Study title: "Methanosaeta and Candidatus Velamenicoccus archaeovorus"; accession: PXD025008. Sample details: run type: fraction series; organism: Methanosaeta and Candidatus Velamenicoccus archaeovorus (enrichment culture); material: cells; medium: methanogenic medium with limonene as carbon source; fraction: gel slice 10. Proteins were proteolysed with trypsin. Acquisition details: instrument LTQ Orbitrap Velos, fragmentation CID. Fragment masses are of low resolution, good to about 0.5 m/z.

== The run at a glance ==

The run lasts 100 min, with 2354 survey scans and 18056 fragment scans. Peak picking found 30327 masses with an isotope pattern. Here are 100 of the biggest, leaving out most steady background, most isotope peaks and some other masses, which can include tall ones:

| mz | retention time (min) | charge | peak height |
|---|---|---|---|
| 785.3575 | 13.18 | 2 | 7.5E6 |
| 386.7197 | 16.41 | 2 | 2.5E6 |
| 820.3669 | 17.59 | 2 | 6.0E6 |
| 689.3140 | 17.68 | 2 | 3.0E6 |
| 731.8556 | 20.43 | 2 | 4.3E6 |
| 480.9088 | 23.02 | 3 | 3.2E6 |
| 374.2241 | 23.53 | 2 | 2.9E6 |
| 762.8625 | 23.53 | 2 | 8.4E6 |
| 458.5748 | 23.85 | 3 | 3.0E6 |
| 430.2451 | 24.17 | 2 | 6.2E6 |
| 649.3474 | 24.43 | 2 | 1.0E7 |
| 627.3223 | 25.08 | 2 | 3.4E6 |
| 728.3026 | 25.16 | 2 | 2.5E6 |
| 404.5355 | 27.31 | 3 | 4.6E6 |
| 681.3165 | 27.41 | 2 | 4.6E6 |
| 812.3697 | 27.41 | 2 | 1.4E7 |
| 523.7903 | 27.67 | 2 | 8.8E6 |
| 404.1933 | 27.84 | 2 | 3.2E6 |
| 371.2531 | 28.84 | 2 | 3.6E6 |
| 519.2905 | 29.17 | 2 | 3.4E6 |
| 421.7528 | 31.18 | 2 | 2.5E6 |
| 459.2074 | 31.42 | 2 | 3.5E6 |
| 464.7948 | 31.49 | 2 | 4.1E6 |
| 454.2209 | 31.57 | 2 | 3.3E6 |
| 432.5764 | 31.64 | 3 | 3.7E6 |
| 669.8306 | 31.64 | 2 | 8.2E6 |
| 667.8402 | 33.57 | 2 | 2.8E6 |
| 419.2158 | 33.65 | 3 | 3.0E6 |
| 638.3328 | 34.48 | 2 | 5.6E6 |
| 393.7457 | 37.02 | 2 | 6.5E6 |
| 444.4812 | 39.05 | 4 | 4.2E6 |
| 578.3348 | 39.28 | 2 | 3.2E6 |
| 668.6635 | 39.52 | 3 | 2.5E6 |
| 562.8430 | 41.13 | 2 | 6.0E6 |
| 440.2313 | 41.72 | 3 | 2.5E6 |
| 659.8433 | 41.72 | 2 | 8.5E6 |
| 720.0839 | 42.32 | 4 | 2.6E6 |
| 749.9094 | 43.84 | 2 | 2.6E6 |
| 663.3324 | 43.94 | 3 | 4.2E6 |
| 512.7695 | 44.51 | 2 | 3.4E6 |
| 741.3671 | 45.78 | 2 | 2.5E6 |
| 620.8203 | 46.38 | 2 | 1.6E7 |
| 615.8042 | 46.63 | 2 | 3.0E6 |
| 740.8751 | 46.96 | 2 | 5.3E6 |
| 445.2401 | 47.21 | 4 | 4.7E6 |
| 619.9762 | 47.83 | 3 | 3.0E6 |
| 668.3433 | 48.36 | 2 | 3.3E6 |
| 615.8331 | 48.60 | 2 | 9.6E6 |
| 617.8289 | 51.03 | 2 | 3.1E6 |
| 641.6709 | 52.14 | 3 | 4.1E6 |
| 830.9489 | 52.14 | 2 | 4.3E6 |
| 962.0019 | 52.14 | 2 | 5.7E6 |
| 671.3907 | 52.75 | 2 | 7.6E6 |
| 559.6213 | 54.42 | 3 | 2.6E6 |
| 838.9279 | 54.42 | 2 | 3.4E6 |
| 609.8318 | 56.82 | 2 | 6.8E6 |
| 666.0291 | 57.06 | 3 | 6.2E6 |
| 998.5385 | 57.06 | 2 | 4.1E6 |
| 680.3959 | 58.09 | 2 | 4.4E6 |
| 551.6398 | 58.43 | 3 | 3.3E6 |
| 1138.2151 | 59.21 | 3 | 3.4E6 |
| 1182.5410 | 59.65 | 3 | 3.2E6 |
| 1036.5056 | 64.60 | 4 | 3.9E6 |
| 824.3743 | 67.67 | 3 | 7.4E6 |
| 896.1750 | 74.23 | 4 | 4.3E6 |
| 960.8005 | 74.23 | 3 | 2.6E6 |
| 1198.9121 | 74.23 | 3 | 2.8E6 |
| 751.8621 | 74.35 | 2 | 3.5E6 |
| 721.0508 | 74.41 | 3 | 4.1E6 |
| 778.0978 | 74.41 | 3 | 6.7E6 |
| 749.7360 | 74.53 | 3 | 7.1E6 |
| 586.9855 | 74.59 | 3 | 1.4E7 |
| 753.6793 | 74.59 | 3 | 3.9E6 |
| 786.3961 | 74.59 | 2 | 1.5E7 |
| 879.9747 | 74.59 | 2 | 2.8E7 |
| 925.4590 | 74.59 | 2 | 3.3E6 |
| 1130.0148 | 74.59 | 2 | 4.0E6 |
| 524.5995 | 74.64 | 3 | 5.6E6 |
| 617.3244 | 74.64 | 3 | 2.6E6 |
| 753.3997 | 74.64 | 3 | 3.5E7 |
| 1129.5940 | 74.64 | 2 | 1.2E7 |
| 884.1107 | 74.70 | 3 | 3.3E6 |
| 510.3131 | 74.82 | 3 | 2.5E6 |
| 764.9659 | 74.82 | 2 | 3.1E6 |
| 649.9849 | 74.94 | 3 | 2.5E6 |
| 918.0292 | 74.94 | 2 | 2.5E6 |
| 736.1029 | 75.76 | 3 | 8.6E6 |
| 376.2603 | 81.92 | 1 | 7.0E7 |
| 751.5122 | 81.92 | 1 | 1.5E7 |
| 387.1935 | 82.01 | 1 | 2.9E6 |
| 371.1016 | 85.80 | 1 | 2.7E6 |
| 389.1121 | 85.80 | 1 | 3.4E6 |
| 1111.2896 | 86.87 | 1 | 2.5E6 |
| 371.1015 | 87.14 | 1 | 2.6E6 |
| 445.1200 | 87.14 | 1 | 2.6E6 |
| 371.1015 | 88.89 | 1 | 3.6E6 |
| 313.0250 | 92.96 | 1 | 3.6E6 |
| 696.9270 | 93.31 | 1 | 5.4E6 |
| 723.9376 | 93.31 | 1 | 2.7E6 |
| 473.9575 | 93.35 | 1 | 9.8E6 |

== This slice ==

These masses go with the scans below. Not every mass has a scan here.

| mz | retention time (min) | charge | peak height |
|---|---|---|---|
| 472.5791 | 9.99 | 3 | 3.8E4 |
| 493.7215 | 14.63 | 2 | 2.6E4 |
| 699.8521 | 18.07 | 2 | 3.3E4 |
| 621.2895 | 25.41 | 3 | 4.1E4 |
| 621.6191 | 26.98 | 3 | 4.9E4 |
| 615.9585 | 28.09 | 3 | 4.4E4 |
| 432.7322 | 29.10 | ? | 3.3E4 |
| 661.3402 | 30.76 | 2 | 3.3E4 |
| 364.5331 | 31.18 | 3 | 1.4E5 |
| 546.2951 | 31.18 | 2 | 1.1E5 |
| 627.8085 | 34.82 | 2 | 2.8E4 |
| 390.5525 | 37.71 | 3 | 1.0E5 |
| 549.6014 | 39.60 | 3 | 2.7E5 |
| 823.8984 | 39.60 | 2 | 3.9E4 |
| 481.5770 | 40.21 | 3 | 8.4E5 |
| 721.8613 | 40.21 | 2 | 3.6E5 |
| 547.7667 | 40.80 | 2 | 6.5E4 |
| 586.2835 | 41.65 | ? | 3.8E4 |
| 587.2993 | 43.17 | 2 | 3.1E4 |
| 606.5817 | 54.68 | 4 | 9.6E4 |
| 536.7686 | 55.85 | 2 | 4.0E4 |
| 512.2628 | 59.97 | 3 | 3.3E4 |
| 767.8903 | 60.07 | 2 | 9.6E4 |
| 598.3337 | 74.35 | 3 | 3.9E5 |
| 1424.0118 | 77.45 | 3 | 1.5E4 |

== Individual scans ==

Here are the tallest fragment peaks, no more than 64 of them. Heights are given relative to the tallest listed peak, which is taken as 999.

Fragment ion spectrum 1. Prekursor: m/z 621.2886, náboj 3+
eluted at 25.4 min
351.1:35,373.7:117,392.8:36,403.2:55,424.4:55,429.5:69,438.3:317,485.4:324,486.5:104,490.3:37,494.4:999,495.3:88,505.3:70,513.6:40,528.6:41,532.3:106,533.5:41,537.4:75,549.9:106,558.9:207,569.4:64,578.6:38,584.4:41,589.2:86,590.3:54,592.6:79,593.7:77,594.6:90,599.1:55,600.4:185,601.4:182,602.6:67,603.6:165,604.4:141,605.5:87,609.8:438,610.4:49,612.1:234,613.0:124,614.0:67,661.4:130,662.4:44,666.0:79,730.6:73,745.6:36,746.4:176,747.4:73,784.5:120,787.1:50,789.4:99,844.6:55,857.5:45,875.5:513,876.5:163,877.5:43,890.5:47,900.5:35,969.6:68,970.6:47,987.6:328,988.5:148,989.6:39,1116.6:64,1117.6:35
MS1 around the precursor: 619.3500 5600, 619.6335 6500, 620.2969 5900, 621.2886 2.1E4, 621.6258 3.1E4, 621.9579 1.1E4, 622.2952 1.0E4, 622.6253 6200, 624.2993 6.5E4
Fragment matches: {"373.7": "b6^2", "403.2": "y3", "438.3": "b7^2", "485.4": "y8-18^2", "494.4": "y8^2", "505.3": "b4", "532.3": "y4", "533.5": "y4 iso1", "537.4": "b9^2", "549.9": "y9-18^2", "558.9": "y9^2", "600.4": "b5-18", "661.4": "y5", "662.4": "y5 iso1", "666.0": "b11^2", "746.4": "b6", "747.4": "b6 iso1", "789.4": "y6", "875.5": "b7", "876.5": "b7 iso1", "890.5": "y7", "969.6": "y8-18", "970.6": "y8-18 iso1", "987.6": "y8", "988.5": "y8 iso1", "1116.6": "y9", "1117.6": "y9 iso1"}
Plausible peptides:
* M[+15.9949]KNDIQEPTQEEIDR [secure]

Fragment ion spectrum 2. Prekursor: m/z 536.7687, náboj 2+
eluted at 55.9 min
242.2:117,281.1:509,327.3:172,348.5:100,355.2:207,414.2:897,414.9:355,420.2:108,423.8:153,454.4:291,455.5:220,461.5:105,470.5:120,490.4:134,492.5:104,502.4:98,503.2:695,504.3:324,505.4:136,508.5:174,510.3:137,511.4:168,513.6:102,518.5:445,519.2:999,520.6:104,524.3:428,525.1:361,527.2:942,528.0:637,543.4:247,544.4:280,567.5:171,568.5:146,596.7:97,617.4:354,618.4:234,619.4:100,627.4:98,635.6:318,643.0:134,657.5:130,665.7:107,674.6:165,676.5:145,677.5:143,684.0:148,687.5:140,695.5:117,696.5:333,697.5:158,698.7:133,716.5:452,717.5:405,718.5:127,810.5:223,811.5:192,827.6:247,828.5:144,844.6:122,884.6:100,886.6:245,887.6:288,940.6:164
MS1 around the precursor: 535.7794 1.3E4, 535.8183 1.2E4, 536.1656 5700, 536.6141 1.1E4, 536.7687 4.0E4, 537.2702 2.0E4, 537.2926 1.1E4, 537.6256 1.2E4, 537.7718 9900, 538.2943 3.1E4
Fragment matches: none
Plausible peptides: no confident match

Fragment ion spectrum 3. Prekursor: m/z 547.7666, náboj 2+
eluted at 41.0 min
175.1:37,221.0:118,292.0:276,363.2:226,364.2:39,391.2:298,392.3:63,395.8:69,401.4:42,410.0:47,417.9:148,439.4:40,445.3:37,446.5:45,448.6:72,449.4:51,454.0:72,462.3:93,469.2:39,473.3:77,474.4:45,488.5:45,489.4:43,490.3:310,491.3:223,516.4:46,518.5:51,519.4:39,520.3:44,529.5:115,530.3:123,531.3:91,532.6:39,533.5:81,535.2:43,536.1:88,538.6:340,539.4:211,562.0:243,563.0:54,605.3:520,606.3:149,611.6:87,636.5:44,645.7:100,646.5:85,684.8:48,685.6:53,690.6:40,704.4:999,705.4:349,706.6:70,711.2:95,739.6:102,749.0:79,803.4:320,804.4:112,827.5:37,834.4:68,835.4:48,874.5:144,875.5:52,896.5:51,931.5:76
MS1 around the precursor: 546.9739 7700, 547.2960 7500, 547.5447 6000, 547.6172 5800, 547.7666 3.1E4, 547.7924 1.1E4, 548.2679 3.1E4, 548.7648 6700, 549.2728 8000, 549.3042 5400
Fragment matches: {"175.1": "y1", "221.0": "b2", "292.0": "b3", "363.2": "a4", "391.2": "b4", "392.3": "b4 iso1", "462.3": "a5", "490.3": "b5 or y3", "538.6": "p-18^2", "605.3": "y4", "606.3": "y4 iso1", "704.4": "y5", "705.4": "y5 iso1", "803.4": "y6", "804.4": "y6 iso1", "874.5": "y7", "875.5": "y7 iso1", "931.5": "y8"}
Plausible peptides:
* YGAVVDWER [secure]

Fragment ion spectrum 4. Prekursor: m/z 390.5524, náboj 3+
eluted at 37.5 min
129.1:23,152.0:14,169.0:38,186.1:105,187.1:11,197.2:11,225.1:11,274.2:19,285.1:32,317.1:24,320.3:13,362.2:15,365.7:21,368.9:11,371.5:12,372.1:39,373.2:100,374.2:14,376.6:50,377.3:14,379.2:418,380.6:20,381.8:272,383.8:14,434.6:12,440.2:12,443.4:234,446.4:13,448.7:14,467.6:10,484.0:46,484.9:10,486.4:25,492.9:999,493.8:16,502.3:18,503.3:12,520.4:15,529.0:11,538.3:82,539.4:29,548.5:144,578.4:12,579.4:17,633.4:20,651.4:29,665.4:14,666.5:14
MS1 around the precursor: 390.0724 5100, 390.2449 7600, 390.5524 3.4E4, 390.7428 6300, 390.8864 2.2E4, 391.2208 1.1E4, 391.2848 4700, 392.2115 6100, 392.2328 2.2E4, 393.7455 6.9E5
Fragment matches: {"169.0": "b2-17", "186.1": "b2", "285.1": "b3", "317.1": "y5^2", "372.1": "a4", "373.2": "y3", "374.2": "y3 iso1", "443.4": "y7^2", "486.4": "y4", "492.9": "y8^2"}
Plausible peptides:
* GQVDHFLVVR [secure]

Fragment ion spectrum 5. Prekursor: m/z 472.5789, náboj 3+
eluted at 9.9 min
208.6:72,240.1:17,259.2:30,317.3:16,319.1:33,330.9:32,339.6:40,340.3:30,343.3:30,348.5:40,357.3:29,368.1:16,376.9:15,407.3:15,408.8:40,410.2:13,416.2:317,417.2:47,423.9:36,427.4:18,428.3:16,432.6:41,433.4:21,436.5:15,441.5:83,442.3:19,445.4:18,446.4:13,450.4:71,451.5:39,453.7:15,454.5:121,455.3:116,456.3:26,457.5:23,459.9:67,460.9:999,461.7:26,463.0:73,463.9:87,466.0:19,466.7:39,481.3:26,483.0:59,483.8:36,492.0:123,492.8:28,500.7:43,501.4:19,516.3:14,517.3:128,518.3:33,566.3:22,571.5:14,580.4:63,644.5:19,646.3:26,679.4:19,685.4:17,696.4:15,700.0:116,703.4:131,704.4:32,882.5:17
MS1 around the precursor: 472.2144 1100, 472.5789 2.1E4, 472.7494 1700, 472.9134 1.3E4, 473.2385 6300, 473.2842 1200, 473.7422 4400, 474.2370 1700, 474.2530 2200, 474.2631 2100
Fragment matches: {"319.1": "y3", "357.3": "b6^2", "416.2": "y4", "417.2": "y4 iso1", "441.5": "b8-18^2", "450.4": "b8^2", "459.9": "y9^2", "481.3": "b4-17", "492.0": "b9-18^2", "517.3": "y5", "518.3": "y5 iso1", "580.4": "y11^2", "646.3": "y6", "703.4": "y7", "704.4": "y7 iso1"}
Plausible peptides:
* QKLQSQGETPGSR [secure]

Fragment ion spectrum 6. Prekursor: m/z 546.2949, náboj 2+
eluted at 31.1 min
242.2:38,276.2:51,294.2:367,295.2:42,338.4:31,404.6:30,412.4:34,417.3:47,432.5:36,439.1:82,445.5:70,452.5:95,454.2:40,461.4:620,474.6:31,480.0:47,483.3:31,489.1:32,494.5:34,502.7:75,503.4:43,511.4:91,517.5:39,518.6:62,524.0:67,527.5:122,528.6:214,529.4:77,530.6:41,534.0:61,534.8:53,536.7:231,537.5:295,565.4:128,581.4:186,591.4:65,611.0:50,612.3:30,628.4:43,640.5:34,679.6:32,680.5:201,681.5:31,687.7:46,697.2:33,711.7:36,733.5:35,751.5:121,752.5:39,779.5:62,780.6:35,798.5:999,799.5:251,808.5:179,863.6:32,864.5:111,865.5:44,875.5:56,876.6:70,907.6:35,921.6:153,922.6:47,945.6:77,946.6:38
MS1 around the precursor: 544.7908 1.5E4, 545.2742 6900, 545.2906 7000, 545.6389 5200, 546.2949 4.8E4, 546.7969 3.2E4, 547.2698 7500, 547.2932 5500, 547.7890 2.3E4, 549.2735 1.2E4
Fragment matches: {"338.4": "y2", "412.4": "b4", "452.5": "y7-18^2 or y3", "461.4": "y7^2", "494.5": "b5-17", "511.4": "b5", "537.5": "p-18^2", "581.4": "y4", "640.5": "b6", "680.5": "y5", "681.5": "y5 iso1", "808.5": "y6", "921.6": "y7", "922.6": "y7 iso1"}
Plausible peptides:
* AVIQVENYR [secure]

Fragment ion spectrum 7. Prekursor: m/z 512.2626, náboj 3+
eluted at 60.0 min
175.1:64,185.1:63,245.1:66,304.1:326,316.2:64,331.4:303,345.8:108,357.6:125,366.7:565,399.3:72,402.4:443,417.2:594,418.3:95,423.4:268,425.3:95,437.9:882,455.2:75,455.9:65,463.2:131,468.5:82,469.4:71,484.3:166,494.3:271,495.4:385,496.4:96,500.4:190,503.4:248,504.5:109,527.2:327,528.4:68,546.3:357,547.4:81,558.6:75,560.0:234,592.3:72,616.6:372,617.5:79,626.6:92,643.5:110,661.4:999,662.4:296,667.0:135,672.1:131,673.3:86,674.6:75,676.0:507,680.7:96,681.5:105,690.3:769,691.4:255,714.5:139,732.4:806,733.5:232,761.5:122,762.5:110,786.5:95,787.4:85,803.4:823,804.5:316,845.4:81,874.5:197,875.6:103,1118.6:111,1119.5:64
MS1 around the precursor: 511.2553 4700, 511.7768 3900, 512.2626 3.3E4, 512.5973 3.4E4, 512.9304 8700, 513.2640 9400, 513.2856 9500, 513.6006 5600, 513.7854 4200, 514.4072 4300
Fragment matches: {"175.1": "y1", "185.1": "b2", "304.1": "y2", "331.4": "y5^2", "345.8": "b6^2", "366.7": "y6^2", "399.3": "y3-18", "402.4": "b7^2", "417.2": "y3", "418.3": "y3 iso1", "423.4": "y7^2", "437.9": "b8^2", "495.4": "b9^2", "527.2": "b5", "528.4": "b5 iso1", "546.3": "y4", "547.4": "y4 iso1", "560.0": "b10^2", "616.6": "b11^2", "626.6": "y10^2", "661.4": "y5", "662.4": "y5 iso1", "667.0": "y11-18^2", "676.0": "y11^2", "680.7": "b12^2", "690.3": "b6", "691.4": "b6 iso1", "732.4": "y12^2 or y6", "803.4": "b7", "804.5": "b7 iso1", "845.4": "y7", "874.5": "b8", "875.6": "b8 iso1", "1118.6": "b10"}
Plausible peptides:
* ALVNEYLADELER [secure]

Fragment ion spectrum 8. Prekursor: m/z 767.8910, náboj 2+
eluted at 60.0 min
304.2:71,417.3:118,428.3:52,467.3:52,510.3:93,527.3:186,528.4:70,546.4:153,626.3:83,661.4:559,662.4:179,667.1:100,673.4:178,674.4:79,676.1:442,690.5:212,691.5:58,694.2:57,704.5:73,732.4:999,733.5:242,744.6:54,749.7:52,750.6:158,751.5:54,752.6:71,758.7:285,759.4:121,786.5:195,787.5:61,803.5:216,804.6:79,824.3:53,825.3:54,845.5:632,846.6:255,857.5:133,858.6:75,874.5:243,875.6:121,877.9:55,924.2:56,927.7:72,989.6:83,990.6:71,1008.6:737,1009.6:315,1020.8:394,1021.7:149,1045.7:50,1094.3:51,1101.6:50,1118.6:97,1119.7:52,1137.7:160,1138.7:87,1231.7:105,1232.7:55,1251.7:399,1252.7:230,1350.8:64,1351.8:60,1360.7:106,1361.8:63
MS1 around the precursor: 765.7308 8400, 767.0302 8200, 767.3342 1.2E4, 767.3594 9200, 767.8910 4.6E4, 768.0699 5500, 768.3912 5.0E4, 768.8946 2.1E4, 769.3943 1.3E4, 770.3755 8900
The same neutral mass as scan 7, at another charge and at about the same time. Shared peaks include scan 7's b8, b10, y2, y3, y4, y5, y7 and y11^2.
Fragment matches: {"304.2": "y2", "417.3": "y3", "510.3": "b5-17", "527.3": "b5", "546.4": "y4", "661.4": "y5", "662.4": "y5 iso1", "667.1": "y11-18^2", "673.4": "b6-17", "674.4": "b6-17 iso1", "676.1": "y11^2", "690.5": "b6", "691.5": "b6 iso1", "732.4": "y6", "733.5": "y6 iso1", "786.5": "b7-17", "787.5": "b7-17 iso1", "803.5": "b7", "804.6": "b7 iso1", "845.5": "y7", "846.6": "y7 iso1", "857.5": "b8-17", "858.6": "b8-17 iso1", "874.5": "b8", "875.6": "b8 iso1", "989.6": "b9", "1008.6": "y8", "1009.6": "y8 iso1", "1101.6": "b10-17", "1118.6": "b10", "1137.7": "y9", "1138.7": "y9 iso1", "1231.7": "b11", "1232.7": "b11 iso1", "1251.7": "y10", "1252.7": "y10 iso1", "1350.8": "y11", "1351.8": "y11 iso1", "1360.7": "b12", "1361.8": "b12 iso1"}
Plausible peptides:
* ALVNEYLADELER [secure]

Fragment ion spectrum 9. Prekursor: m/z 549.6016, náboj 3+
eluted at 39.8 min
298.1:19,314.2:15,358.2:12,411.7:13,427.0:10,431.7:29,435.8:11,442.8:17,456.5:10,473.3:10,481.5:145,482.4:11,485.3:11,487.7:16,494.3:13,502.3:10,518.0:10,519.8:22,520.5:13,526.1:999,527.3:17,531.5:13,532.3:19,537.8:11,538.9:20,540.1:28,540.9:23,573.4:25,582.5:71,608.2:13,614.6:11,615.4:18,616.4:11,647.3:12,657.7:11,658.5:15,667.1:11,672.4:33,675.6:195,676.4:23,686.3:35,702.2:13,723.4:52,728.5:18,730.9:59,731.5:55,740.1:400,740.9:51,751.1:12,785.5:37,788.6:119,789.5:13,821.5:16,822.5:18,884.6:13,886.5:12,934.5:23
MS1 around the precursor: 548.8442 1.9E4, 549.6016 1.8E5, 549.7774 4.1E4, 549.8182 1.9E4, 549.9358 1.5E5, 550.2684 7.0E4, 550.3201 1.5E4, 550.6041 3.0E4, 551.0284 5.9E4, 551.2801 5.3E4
Fragment matches: {"431.7": "y7^2", "481.5": "y8^2", "526.1": "y13^3", "538.9": "y9^2", "573.4": "y10-18^2", "582.5": "y10^2", "675.6": "y11^2", "730.9": "y12-18^2", "740.1": "y12^2", "785.5": "b7", "788.6": "y13^2"}
Plausible peptides:
* APEWSDVSKEELEK [secure]

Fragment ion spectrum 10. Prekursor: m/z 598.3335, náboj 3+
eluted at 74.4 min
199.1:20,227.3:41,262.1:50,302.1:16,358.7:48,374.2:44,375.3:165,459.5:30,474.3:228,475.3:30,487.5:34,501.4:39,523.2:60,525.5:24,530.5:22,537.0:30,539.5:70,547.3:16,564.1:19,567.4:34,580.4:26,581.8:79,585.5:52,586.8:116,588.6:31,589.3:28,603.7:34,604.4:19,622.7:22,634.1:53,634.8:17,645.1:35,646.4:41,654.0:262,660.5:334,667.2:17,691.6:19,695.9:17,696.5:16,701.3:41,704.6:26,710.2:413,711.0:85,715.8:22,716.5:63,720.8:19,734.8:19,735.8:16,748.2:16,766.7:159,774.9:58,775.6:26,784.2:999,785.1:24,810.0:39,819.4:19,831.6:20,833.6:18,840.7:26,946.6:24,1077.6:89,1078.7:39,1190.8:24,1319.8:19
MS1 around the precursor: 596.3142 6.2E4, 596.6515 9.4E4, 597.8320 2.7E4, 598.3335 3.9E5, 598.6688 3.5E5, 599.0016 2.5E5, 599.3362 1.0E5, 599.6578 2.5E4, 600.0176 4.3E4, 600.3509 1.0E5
Fragment matches: {"227.3": "b2", "262.1": "y2", "374.2": "b3", "375.3": "y3", "474.3": "y4", "475.3": "y4 iso1", "487.5": "b4", "539.5": "b9^2", "585.5": "y5-18", "586.8": "b10-18^2", "588.6": "b5", "654.0": "y11^2", "660.5": "b11^2", "710.2": "b12^2", "716.5": "y6", "766.7": "b13^2", "774.9": "y13-18^2", "784.2": "y13^2", "810.0": "b14^2", "840.7": "y14^2", "946.6": "b8", "1077.6": "b9", "1078.7": "b9 iso1", "1190.8": "b10", "1319.8": "b11"}
Plausible peptides:
* LLFITDKDMLEVLSR [secure]

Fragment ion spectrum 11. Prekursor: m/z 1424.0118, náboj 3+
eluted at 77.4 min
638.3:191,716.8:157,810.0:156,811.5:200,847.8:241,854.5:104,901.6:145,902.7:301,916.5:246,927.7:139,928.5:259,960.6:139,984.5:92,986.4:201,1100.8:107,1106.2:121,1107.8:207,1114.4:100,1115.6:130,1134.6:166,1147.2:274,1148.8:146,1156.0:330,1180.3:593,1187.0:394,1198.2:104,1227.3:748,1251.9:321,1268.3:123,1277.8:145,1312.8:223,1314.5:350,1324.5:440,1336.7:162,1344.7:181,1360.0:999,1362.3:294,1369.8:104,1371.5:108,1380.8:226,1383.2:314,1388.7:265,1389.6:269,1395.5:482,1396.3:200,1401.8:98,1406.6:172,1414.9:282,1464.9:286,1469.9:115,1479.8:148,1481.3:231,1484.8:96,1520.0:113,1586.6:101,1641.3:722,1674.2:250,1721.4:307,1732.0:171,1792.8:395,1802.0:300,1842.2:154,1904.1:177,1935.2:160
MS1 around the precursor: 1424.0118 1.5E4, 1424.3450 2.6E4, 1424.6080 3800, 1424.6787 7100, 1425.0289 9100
Fragment matches: none
Plausible peptides: not identified

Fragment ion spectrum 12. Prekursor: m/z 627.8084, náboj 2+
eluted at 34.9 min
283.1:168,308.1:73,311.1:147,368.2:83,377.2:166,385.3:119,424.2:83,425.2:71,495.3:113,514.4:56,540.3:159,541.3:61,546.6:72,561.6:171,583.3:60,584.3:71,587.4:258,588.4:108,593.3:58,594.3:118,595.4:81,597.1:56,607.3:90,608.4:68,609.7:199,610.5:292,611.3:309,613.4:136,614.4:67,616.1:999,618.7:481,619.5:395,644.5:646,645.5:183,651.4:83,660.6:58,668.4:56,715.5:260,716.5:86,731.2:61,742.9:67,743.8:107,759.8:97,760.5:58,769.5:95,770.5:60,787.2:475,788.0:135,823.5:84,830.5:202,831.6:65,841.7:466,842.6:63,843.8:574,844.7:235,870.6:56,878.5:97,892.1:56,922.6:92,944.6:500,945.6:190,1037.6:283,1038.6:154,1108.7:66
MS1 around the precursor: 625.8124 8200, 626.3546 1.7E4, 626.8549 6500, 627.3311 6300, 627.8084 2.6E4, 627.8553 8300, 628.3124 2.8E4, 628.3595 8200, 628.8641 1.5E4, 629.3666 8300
Fragment matches: {"283.1": "a2", "311.1": "b2", "377.2": "y3", "425.2": "b3", "540.3": "b4", "541.3": "b4 iso1", "583.3": "a5", "587.4": "y5", "588.4": "y5 iso1", "593.3": "b5-18", "594.3": "b5-17", "611.3": "b5", "618.7": "p-18^2", "644.5": "y6", "645.5": "y6 iso1", "668.4": "b6", "715.5": "y7", "716.5": "y7 iso1", "830.5": "y8", "831.6": "y8 iso1", "878.5": "b8", "944.6": "y9", "945.6": "y9 iso1"}
Plausible peptides:
* YFNDAGPITTR [secure]

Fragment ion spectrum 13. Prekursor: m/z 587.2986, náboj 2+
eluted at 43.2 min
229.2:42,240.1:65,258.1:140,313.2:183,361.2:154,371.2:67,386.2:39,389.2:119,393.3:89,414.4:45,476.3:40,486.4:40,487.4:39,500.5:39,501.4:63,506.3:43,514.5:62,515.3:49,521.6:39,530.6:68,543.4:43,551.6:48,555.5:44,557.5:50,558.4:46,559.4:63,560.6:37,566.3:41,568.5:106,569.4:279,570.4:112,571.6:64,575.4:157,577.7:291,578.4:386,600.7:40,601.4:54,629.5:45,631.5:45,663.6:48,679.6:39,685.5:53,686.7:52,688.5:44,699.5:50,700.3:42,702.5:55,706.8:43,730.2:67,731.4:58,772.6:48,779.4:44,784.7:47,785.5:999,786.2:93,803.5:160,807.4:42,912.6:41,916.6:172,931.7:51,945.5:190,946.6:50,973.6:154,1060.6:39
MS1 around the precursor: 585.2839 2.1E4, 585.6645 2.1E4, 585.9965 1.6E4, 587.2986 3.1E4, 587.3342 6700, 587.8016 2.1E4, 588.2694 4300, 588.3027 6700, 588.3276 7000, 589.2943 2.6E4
Fragment matches: {"240.1": "b3-18", "258.1": "b3", "361.2": "y3", "371.2": "b4-18", "389.2": "b4", "393.3": "y7^2", "476.3": "y4", "486.4": "b5", "578.4": "p-18^2", "688.5": "y6", "785.5": "y7", "916.6": "y8", "973.6": "y9", "1060.6": "y10"}
Plausible peptides:
* ISGMPVLDGER [probable]

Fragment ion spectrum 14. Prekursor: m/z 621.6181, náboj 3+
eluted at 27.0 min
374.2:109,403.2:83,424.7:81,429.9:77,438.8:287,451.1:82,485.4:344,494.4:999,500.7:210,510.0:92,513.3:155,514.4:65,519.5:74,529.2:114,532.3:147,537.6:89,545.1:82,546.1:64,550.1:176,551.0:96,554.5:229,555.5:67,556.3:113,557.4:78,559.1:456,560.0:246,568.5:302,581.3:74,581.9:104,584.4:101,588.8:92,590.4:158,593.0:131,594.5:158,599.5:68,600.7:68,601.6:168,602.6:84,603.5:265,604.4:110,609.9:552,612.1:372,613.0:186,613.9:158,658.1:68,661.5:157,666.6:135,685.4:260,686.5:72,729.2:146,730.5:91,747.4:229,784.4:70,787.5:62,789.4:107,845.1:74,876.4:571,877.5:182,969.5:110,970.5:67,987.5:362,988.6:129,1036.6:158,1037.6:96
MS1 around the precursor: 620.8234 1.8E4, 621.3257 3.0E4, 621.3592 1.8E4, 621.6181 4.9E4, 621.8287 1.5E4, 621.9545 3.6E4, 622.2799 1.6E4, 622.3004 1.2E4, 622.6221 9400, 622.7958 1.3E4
Compared with scan 1, this peptide measures about 0.99 Da heavier. Shared peaks include scan 1's y3, y4, y5, y6, y8, y8^2 and y9^2.
Fragment matches: {"374.2": "b3-17 or b6^2", "403.2": "y3", "429.9": "b7-18^2", "438.8": "b7^2", "494.4": "y8^2", "532.3": "y4", "559.1": "y9^2", "593.0": "b10-18^2", "661.5": "y5", "666.6": "b11^2", "747.4": "b6", "787.5": "b13^2", "789.4": "y6", "845.1": "b14^2", "876.4": "b7", "877.5": "b7 iso1", "987.5": "y8", "988.6": "y8 iso1"}
Plausible peptides:
* M[+15.9949]KN[+0.9840]DIQEPTQEEIDR [favoured]
* M[+15.9949]KNDIQ[+0.9840]EPTQEEIDR [outside chance]

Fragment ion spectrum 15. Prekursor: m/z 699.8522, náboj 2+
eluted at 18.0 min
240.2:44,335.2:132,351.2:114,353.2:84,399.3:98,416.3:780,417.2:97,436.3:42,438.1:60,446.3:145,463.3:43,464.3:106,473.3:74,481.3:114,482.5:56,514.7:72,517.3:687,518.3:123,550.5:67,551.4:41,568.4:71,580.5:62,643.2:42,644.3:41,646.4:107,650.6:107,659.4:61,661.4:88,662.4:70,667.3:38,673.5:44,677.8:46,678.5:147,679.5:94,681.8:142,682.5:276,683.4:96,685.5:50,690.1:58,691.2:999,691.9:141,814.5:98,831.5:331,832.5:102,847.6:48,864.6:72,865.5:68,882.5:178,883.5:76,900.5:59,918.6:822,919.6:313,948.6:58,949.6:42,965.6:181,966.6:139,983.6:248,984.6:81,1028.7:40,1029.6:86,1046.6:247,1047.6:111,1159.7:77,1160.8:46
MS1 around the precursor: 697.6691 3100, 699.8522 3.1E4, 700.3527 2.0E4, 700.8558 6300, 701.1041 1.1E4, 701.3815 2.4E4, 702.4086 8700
Against scan 5, this peptide measures about 17.03 Da lighter. Recurring here: scan 5's y4, y5, y6 and y11^2.
Fragment matches: {"240.2": "b2", "335.2": "b3-18", "353.2": "b3", "399.3": "y4-17", "416.3": "y4", "417.2": "y4 iso1", "463.3": "b4-18", "464.3": "b4-17", "481.3": "b4", "517.3": "y5", "518.3": "y5 iso1", "550.5": "b5-18", "568.4": "b5", "580.5": "y11^2", "646.4": "y6", "678.5": "b6-18", "685.5": "y7-18", "691.2": "p-18^2", "814.5": "y8-17", "831.5": "y8", "832.5": "y8 iso1", "864.6": "b8-18", "882.5": "b8", "883.5": "b8 iso1", "900.5": "y9-18", "918.6": "y9", "919.6": "y9 iso1", "965.6": "b9-18", "966.6": "b9-18 iso1", "983.6": "b9", "984.6": "b9 iso1", "1029.6": "y10-17", "1046.6": "y10", "1047.6": "y10 iso1", "1159.7": "y11", "1160.8": "y11 iso1"}
Plausible peptides:
* [-17.0265]-QKLQSQGETPGSR [secure]

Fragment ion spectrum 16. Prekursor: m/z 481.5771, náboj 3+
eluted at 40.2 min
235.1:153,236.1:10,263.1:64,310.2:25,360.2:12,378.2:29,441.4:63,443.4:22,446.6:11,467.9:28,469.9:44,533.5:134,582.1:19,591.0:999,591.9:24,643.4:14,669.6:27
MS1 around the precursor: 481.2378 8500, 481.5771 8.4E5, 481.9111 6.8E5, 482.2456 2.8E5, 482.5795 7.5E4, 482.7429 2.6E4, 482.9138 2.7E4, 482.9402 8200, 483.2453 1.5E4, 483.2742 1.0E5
Fragment matches: {"235.1": "a2", "263.1": "b2", "310.2": "y2", "378.2": "b3", "441.4": "y7^2", "443.4": "y11^3", "467.9": "y8-18^2", "533.5": "y9^2", "591.0": "y10^2"}
Plausible peptides:
* DFDLASQKVEYK [probable]

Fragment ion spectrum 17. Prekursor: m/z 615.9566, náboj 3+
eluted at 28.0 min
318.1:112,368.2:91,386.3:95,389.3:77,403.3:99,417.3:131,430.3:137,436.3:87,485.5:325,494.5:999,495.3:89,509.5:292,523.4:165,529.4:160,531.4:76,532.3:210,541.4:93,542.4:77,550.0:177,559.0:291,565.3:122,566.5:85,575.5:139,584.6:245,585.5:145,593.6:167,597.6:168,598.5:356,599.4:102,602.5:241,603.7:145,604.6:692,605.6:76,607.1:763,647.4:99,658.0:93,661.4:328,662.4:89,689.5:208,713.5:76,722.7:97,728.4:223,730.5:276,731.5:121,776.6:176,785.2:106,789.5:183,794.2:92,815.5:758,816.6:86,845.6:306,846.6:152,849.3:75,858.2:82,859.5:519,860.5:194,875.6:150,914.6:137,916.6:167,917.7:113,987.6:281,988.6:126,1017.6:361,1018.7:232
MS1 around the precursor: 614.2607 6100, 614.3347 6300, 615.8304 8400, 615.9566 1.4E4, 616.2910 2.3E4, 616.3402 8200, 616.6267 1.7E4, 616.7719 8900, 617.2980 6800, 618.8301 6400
Against scan 1, the neutral mass is about 16.00 Da lighter. Shared peaks include that scan's y3, y4, y5, y6, y8, y8^2 and y9^2. Shifted by that mass, divided by the ion's charge: scan 1's b6 to 730.5, b7 to 859.5, b7^2 to 430.3, b9^2 to 529.4, b11^2 to 658.0.
Fragment matches: {"386.3": "y3-17", "403.3": "y3", "430.3": "b7^2", "485.5": "y8-18^2", "494.5": "y8^2", "529.4": "b9^2", "532.3": "y4", "559.0": "y9^2", "593.6": "b10^2", "602.5": "b5", "658.0": "b11^2", "661.4": "y5", "662.4": "y5 iso1", "722.7": "b12^2", "730.5": "b6", "731.5": "b6 iso1", "789.5": "y6", "794.2": "y13^2", "858.2": "y14^2", "859.5": "b7", "860.5": "b7 iso1", "987.6": "y8", "988.6": "y8 iso1"}
Plausible peptides:
* MKNDIQEPTQEEIDR [probable]

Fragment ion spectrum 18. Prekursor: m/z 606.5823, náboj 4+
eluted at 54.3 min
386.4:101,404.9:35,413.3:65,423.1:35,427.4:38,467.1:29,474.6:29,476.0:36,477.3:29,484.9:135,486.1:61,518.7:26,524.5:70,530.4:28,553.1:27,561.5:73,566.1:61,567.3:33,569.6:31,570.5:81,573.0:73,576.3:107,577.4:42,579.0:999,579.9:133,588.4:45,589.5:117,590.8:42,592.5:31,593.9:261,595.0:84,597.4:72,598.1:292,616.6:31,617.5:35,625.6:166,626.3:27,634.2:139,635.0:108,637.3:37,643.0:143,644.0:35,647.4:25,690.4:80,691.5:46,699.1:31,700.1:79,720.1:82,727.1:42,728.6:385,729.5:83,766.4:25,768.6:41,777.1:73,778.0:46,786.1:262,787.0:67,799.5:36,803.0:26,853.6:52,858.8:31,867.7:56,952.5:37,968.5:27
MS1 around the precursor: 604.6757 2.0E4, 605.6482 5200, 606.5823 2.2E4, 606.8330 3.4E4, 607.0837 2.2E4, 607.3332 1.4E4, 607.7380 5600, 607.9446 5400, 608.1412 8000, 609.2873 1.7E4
Fragment matches: {"386.4": "y11^3", "477.3": "b4", "484.9": "b8^2", "570.5": "b10^2 or y11-17^2", "576.3": "b5", "577.4": "b5 iso1", "579.0": "y11^2", "625.6": "b11-18^2", "643.0": "y12^2", "690.4": "b6", "691.5": "b6 iso1", "728.6": "y14^2", "786.1": "y15^2", "853.6": "b7", "968.5": "b8"}
Plausible peptides:
* LLHIVNYN[+0.9840]GNQPEFALGKPIGK [probable]

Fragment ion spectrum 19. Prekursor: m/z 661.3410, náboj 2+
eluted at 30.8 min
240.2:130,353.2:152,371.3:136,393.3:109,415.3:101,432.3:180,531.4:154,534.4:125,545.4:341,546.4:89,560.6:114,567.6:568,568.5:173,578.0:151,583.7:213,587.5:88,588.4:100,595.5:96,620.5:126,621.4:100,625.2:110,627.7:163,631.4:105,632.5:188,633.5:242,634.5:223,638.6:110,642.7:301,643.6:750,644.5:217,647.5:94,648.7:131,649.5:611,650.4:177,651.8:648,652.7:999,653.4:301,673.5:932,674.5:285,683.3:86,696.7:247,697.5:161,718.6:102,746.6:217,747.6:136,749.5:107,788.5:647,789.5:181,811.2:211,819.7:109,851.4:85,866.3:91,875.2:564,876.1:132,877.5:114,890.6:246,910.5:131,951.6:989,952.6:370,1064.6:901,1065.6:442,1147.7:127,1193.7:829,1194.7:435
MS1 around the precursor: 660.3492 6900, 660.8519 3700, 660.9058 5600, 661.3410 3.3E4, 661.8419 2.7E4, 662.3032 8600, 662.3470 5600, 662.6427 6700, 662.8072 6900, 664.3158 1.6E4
Fragment matches: {"240.2": "b2-18", "353.2": "b3-18", "371.3": "b3", "415.3": "y3-17", "432.3": "y3", "534.4": "b4", "545.4": "y4", "546.4": "y4 iso1", "631.4": "b5-18", "649.5": "b5", "650.4": "b5 iso1", "652.7": "p-18^2", "673.5": "y5", "674.5": "y5 iso1", "749.5": "a6", "788.5": "y6", "789.5": "y6 iso1", "890.6": "b7", "951.6": "y7", "952.6": "y7 iso1", "1064.6": "y8", "1065.6": "y8 iso1", "1147.7": "b9", "1193.7": "y9", "1194.7": "y9 iso1"}
Plausible peptides:
* KEIYDQLQER [secure]

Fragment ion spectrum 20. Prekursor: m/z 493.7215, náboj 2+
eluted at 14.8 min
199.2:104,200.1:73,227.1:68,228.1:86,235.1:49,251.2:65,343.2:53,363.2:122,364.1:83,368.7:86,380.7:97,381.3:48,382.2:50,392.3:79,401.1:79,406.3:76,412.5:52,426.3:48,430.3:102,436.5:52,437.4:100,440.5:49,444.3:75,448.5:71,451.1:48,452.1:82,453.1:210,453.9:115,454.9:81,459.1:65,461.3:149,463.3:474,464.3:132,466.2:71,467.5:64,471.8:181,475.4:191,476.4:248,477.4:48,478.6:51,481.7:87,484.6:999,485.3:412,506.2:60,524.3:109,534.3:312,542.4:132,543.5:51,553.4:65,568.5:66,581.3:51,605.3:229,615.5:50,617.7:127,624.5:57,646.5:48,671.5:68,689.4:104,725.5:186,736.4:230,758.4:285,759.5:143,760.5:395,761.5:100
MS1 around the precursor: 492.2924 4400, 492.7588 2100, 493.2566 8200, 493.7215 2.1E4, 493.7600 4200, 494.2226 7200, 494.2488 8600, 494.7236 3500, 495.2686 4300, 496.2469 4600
Fragment matches: {"251.2": "b2", "382.2": "b3", "406.3": "y4", "453.1": "b4", "463.3": "y5", "464.3": "y5 iso1", "484.6": "p-18^2", "506.2": "b5-18", "524.3": "b5", "534.3": "y6", "581.3": "b6", "605.3": "y7", "725.5": "b8", "736.4": "y8"}
Plausible peptides:
* YSMAAGGSSR [secure]

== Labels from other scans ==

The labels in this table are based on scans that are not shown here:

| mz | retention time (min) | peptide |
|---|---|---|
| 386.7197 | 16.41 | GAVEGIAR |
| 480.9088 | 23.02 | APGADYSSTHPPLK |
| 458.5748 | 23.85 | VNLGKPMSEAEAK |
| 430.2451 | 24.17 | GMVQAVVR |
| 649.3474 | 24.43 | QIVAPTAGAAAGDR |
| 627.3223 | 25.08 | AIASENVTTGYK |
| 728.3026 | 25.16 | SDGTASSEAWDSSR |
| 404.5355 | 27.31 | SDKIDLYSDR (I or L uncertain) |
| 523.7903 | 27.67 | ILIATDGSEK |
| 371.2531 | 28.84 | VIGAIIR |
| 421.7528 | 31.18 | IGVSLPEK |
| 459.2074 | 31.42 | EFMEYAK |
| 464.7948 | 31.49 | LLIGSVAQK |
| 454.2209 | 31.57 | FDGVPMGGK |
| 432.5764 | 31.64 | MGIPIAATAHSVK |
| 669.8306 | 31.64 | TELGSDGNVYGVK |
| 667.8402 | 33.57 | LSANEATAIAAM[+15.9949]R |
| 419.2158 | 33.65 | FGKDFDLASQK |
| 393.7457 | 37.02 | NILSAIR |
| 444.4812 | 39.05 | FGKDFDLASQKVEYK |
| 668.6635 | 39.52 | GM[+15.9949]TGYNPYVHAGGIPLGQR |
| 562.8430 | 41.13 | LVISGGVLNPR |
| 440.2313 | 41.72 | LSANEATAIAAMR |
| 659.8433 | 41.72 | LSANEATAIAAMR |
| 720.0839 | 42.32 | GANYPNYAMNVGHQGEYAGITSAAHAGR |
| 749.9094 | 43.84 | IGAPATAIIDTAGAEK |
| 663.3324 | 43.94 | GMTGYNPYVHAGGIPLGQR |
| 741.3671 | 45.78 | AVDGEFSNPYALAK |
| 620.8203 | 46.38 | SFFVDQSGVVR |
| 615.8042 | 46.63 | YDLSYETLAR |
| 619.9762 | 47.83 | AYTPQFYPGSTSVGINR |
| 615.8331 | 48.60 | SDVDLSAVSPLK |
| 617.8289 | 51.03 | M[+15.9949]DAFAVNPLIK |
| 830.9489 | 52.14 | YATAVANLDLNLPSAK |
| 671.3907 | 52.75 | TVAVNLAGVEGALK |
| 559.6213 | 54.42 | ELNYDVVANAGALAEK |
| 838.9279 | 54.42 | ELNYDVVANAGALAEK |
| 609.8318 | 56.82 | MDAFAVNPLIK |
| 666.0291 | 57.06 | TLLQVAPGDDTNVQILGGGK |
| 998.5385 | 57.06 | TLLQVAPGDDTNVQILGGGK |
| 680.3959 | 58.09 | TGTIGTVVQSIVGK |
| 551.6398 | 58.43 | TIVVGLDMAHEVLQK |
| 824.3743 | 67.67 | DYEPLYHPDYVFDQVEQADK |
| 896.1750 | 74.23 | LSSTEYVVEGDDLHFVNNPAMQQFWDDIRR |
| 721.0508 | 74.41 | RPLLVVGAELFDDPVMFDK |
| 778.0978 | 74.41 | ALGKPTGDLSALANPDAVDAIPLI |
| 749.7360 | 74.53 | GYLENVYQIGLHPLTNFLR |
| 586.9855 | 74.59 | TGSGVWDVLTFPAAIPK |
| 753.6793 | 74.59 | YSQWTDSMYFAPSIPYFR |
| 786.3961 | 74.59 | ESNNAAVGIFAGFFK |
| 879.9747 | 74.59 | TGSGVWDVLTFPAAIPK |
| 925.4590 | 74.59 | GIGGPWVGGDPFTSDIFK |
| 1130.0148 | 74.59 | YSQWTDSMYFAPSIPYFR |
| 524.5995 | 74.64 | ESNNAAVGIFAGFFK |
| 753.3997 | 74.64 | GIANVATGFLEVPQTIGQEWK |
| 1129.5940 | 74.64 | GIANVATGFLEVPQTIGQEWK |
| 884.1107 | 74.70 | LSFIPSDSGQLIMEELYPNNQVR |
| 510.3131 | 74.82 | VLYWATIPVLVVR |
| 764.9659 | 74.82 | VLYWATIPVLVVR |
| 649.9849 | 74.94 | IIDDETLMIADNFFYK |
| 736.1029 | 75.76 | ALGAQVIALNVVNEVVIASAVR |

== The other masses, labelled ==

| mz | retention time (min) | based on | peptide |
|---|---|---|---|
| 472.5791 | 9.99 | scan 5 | QKLQSQGETPGSR |
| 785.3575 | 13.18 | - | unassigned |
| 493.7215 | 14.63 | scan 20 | YSMAAGGSSR |
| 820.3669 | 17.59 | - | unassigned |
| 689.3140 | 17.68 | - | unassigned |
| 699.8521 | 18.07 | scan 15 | [-17.0265]-QKLQSQGETPGSR |
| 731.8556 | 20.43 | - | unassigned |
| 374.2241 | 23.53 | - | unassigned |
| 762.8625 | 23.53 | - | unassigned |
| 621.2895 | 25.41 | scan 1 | M[+15.9949]KNDIQEPTQEEIDR |
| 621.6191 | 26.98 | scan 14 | M[+15.9949]KN[+0.9840]DIQEPTQEEIDR (site uncertain) |
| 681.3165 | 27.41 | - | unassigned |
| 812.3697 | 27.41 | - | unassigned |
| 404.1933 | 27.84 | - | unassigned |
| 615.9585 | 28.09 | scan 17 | MKNDIQEPTQEEIDR |
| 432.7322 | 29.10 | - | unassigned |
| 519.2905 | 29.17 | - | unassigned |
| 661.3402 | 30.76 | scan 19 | KEIYDQLQER |
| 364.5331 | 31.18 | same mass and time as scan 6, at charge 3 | AVIQVENYR |
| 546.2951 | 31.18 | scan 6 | AVIQVENYR |
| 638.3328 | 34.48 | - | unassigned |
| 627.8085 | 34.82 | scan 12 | YFNDAGPITTR |
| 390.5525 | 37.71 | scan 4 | GQVDHFLVVR |
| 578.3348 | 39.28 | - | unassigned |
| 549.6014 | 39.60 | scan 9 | APEWSDVSKEELEK |
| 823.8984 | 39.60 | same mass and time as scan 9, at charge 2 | APEWSDVSKEELEK |
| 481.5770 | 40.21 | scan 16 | DFDLASQKVEYK |
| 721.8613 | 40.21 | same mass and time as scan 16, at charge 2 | DFDLASQKVEYK |
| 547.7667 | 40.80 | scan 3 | YGAVVDWER |
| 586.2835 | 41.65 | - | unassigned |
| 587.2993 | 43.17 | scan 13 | ISGMPVLDGER |
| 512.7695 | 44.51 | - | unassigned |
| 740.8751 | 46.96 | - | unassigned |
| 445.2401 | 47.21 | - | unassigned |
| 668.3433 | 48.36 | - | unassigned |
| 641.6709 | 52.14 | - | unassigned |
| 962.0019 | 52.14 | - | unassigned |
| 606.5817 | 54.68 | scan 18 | LLHIVNYN[+0.9840]GNQPEFALGKPIGK |
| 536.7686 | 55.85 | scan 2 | unassigned |
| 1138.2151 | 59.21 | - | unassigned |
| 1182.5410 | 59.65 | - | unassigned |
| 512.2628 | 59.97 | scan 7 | ALVNEYLADELER |
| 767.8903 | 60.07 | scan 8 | ALVNEYLADELER |
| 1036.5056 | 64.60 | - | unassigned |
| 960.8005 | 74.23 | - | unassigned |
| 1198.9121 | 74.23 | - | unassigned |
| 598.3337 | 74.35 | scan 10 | LLFITDKDMLEVLSR |
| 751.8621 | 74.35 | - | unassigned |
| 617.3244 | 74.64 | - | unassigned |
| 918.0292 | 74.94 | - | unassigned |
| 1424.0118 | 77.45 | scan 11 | unassigned |
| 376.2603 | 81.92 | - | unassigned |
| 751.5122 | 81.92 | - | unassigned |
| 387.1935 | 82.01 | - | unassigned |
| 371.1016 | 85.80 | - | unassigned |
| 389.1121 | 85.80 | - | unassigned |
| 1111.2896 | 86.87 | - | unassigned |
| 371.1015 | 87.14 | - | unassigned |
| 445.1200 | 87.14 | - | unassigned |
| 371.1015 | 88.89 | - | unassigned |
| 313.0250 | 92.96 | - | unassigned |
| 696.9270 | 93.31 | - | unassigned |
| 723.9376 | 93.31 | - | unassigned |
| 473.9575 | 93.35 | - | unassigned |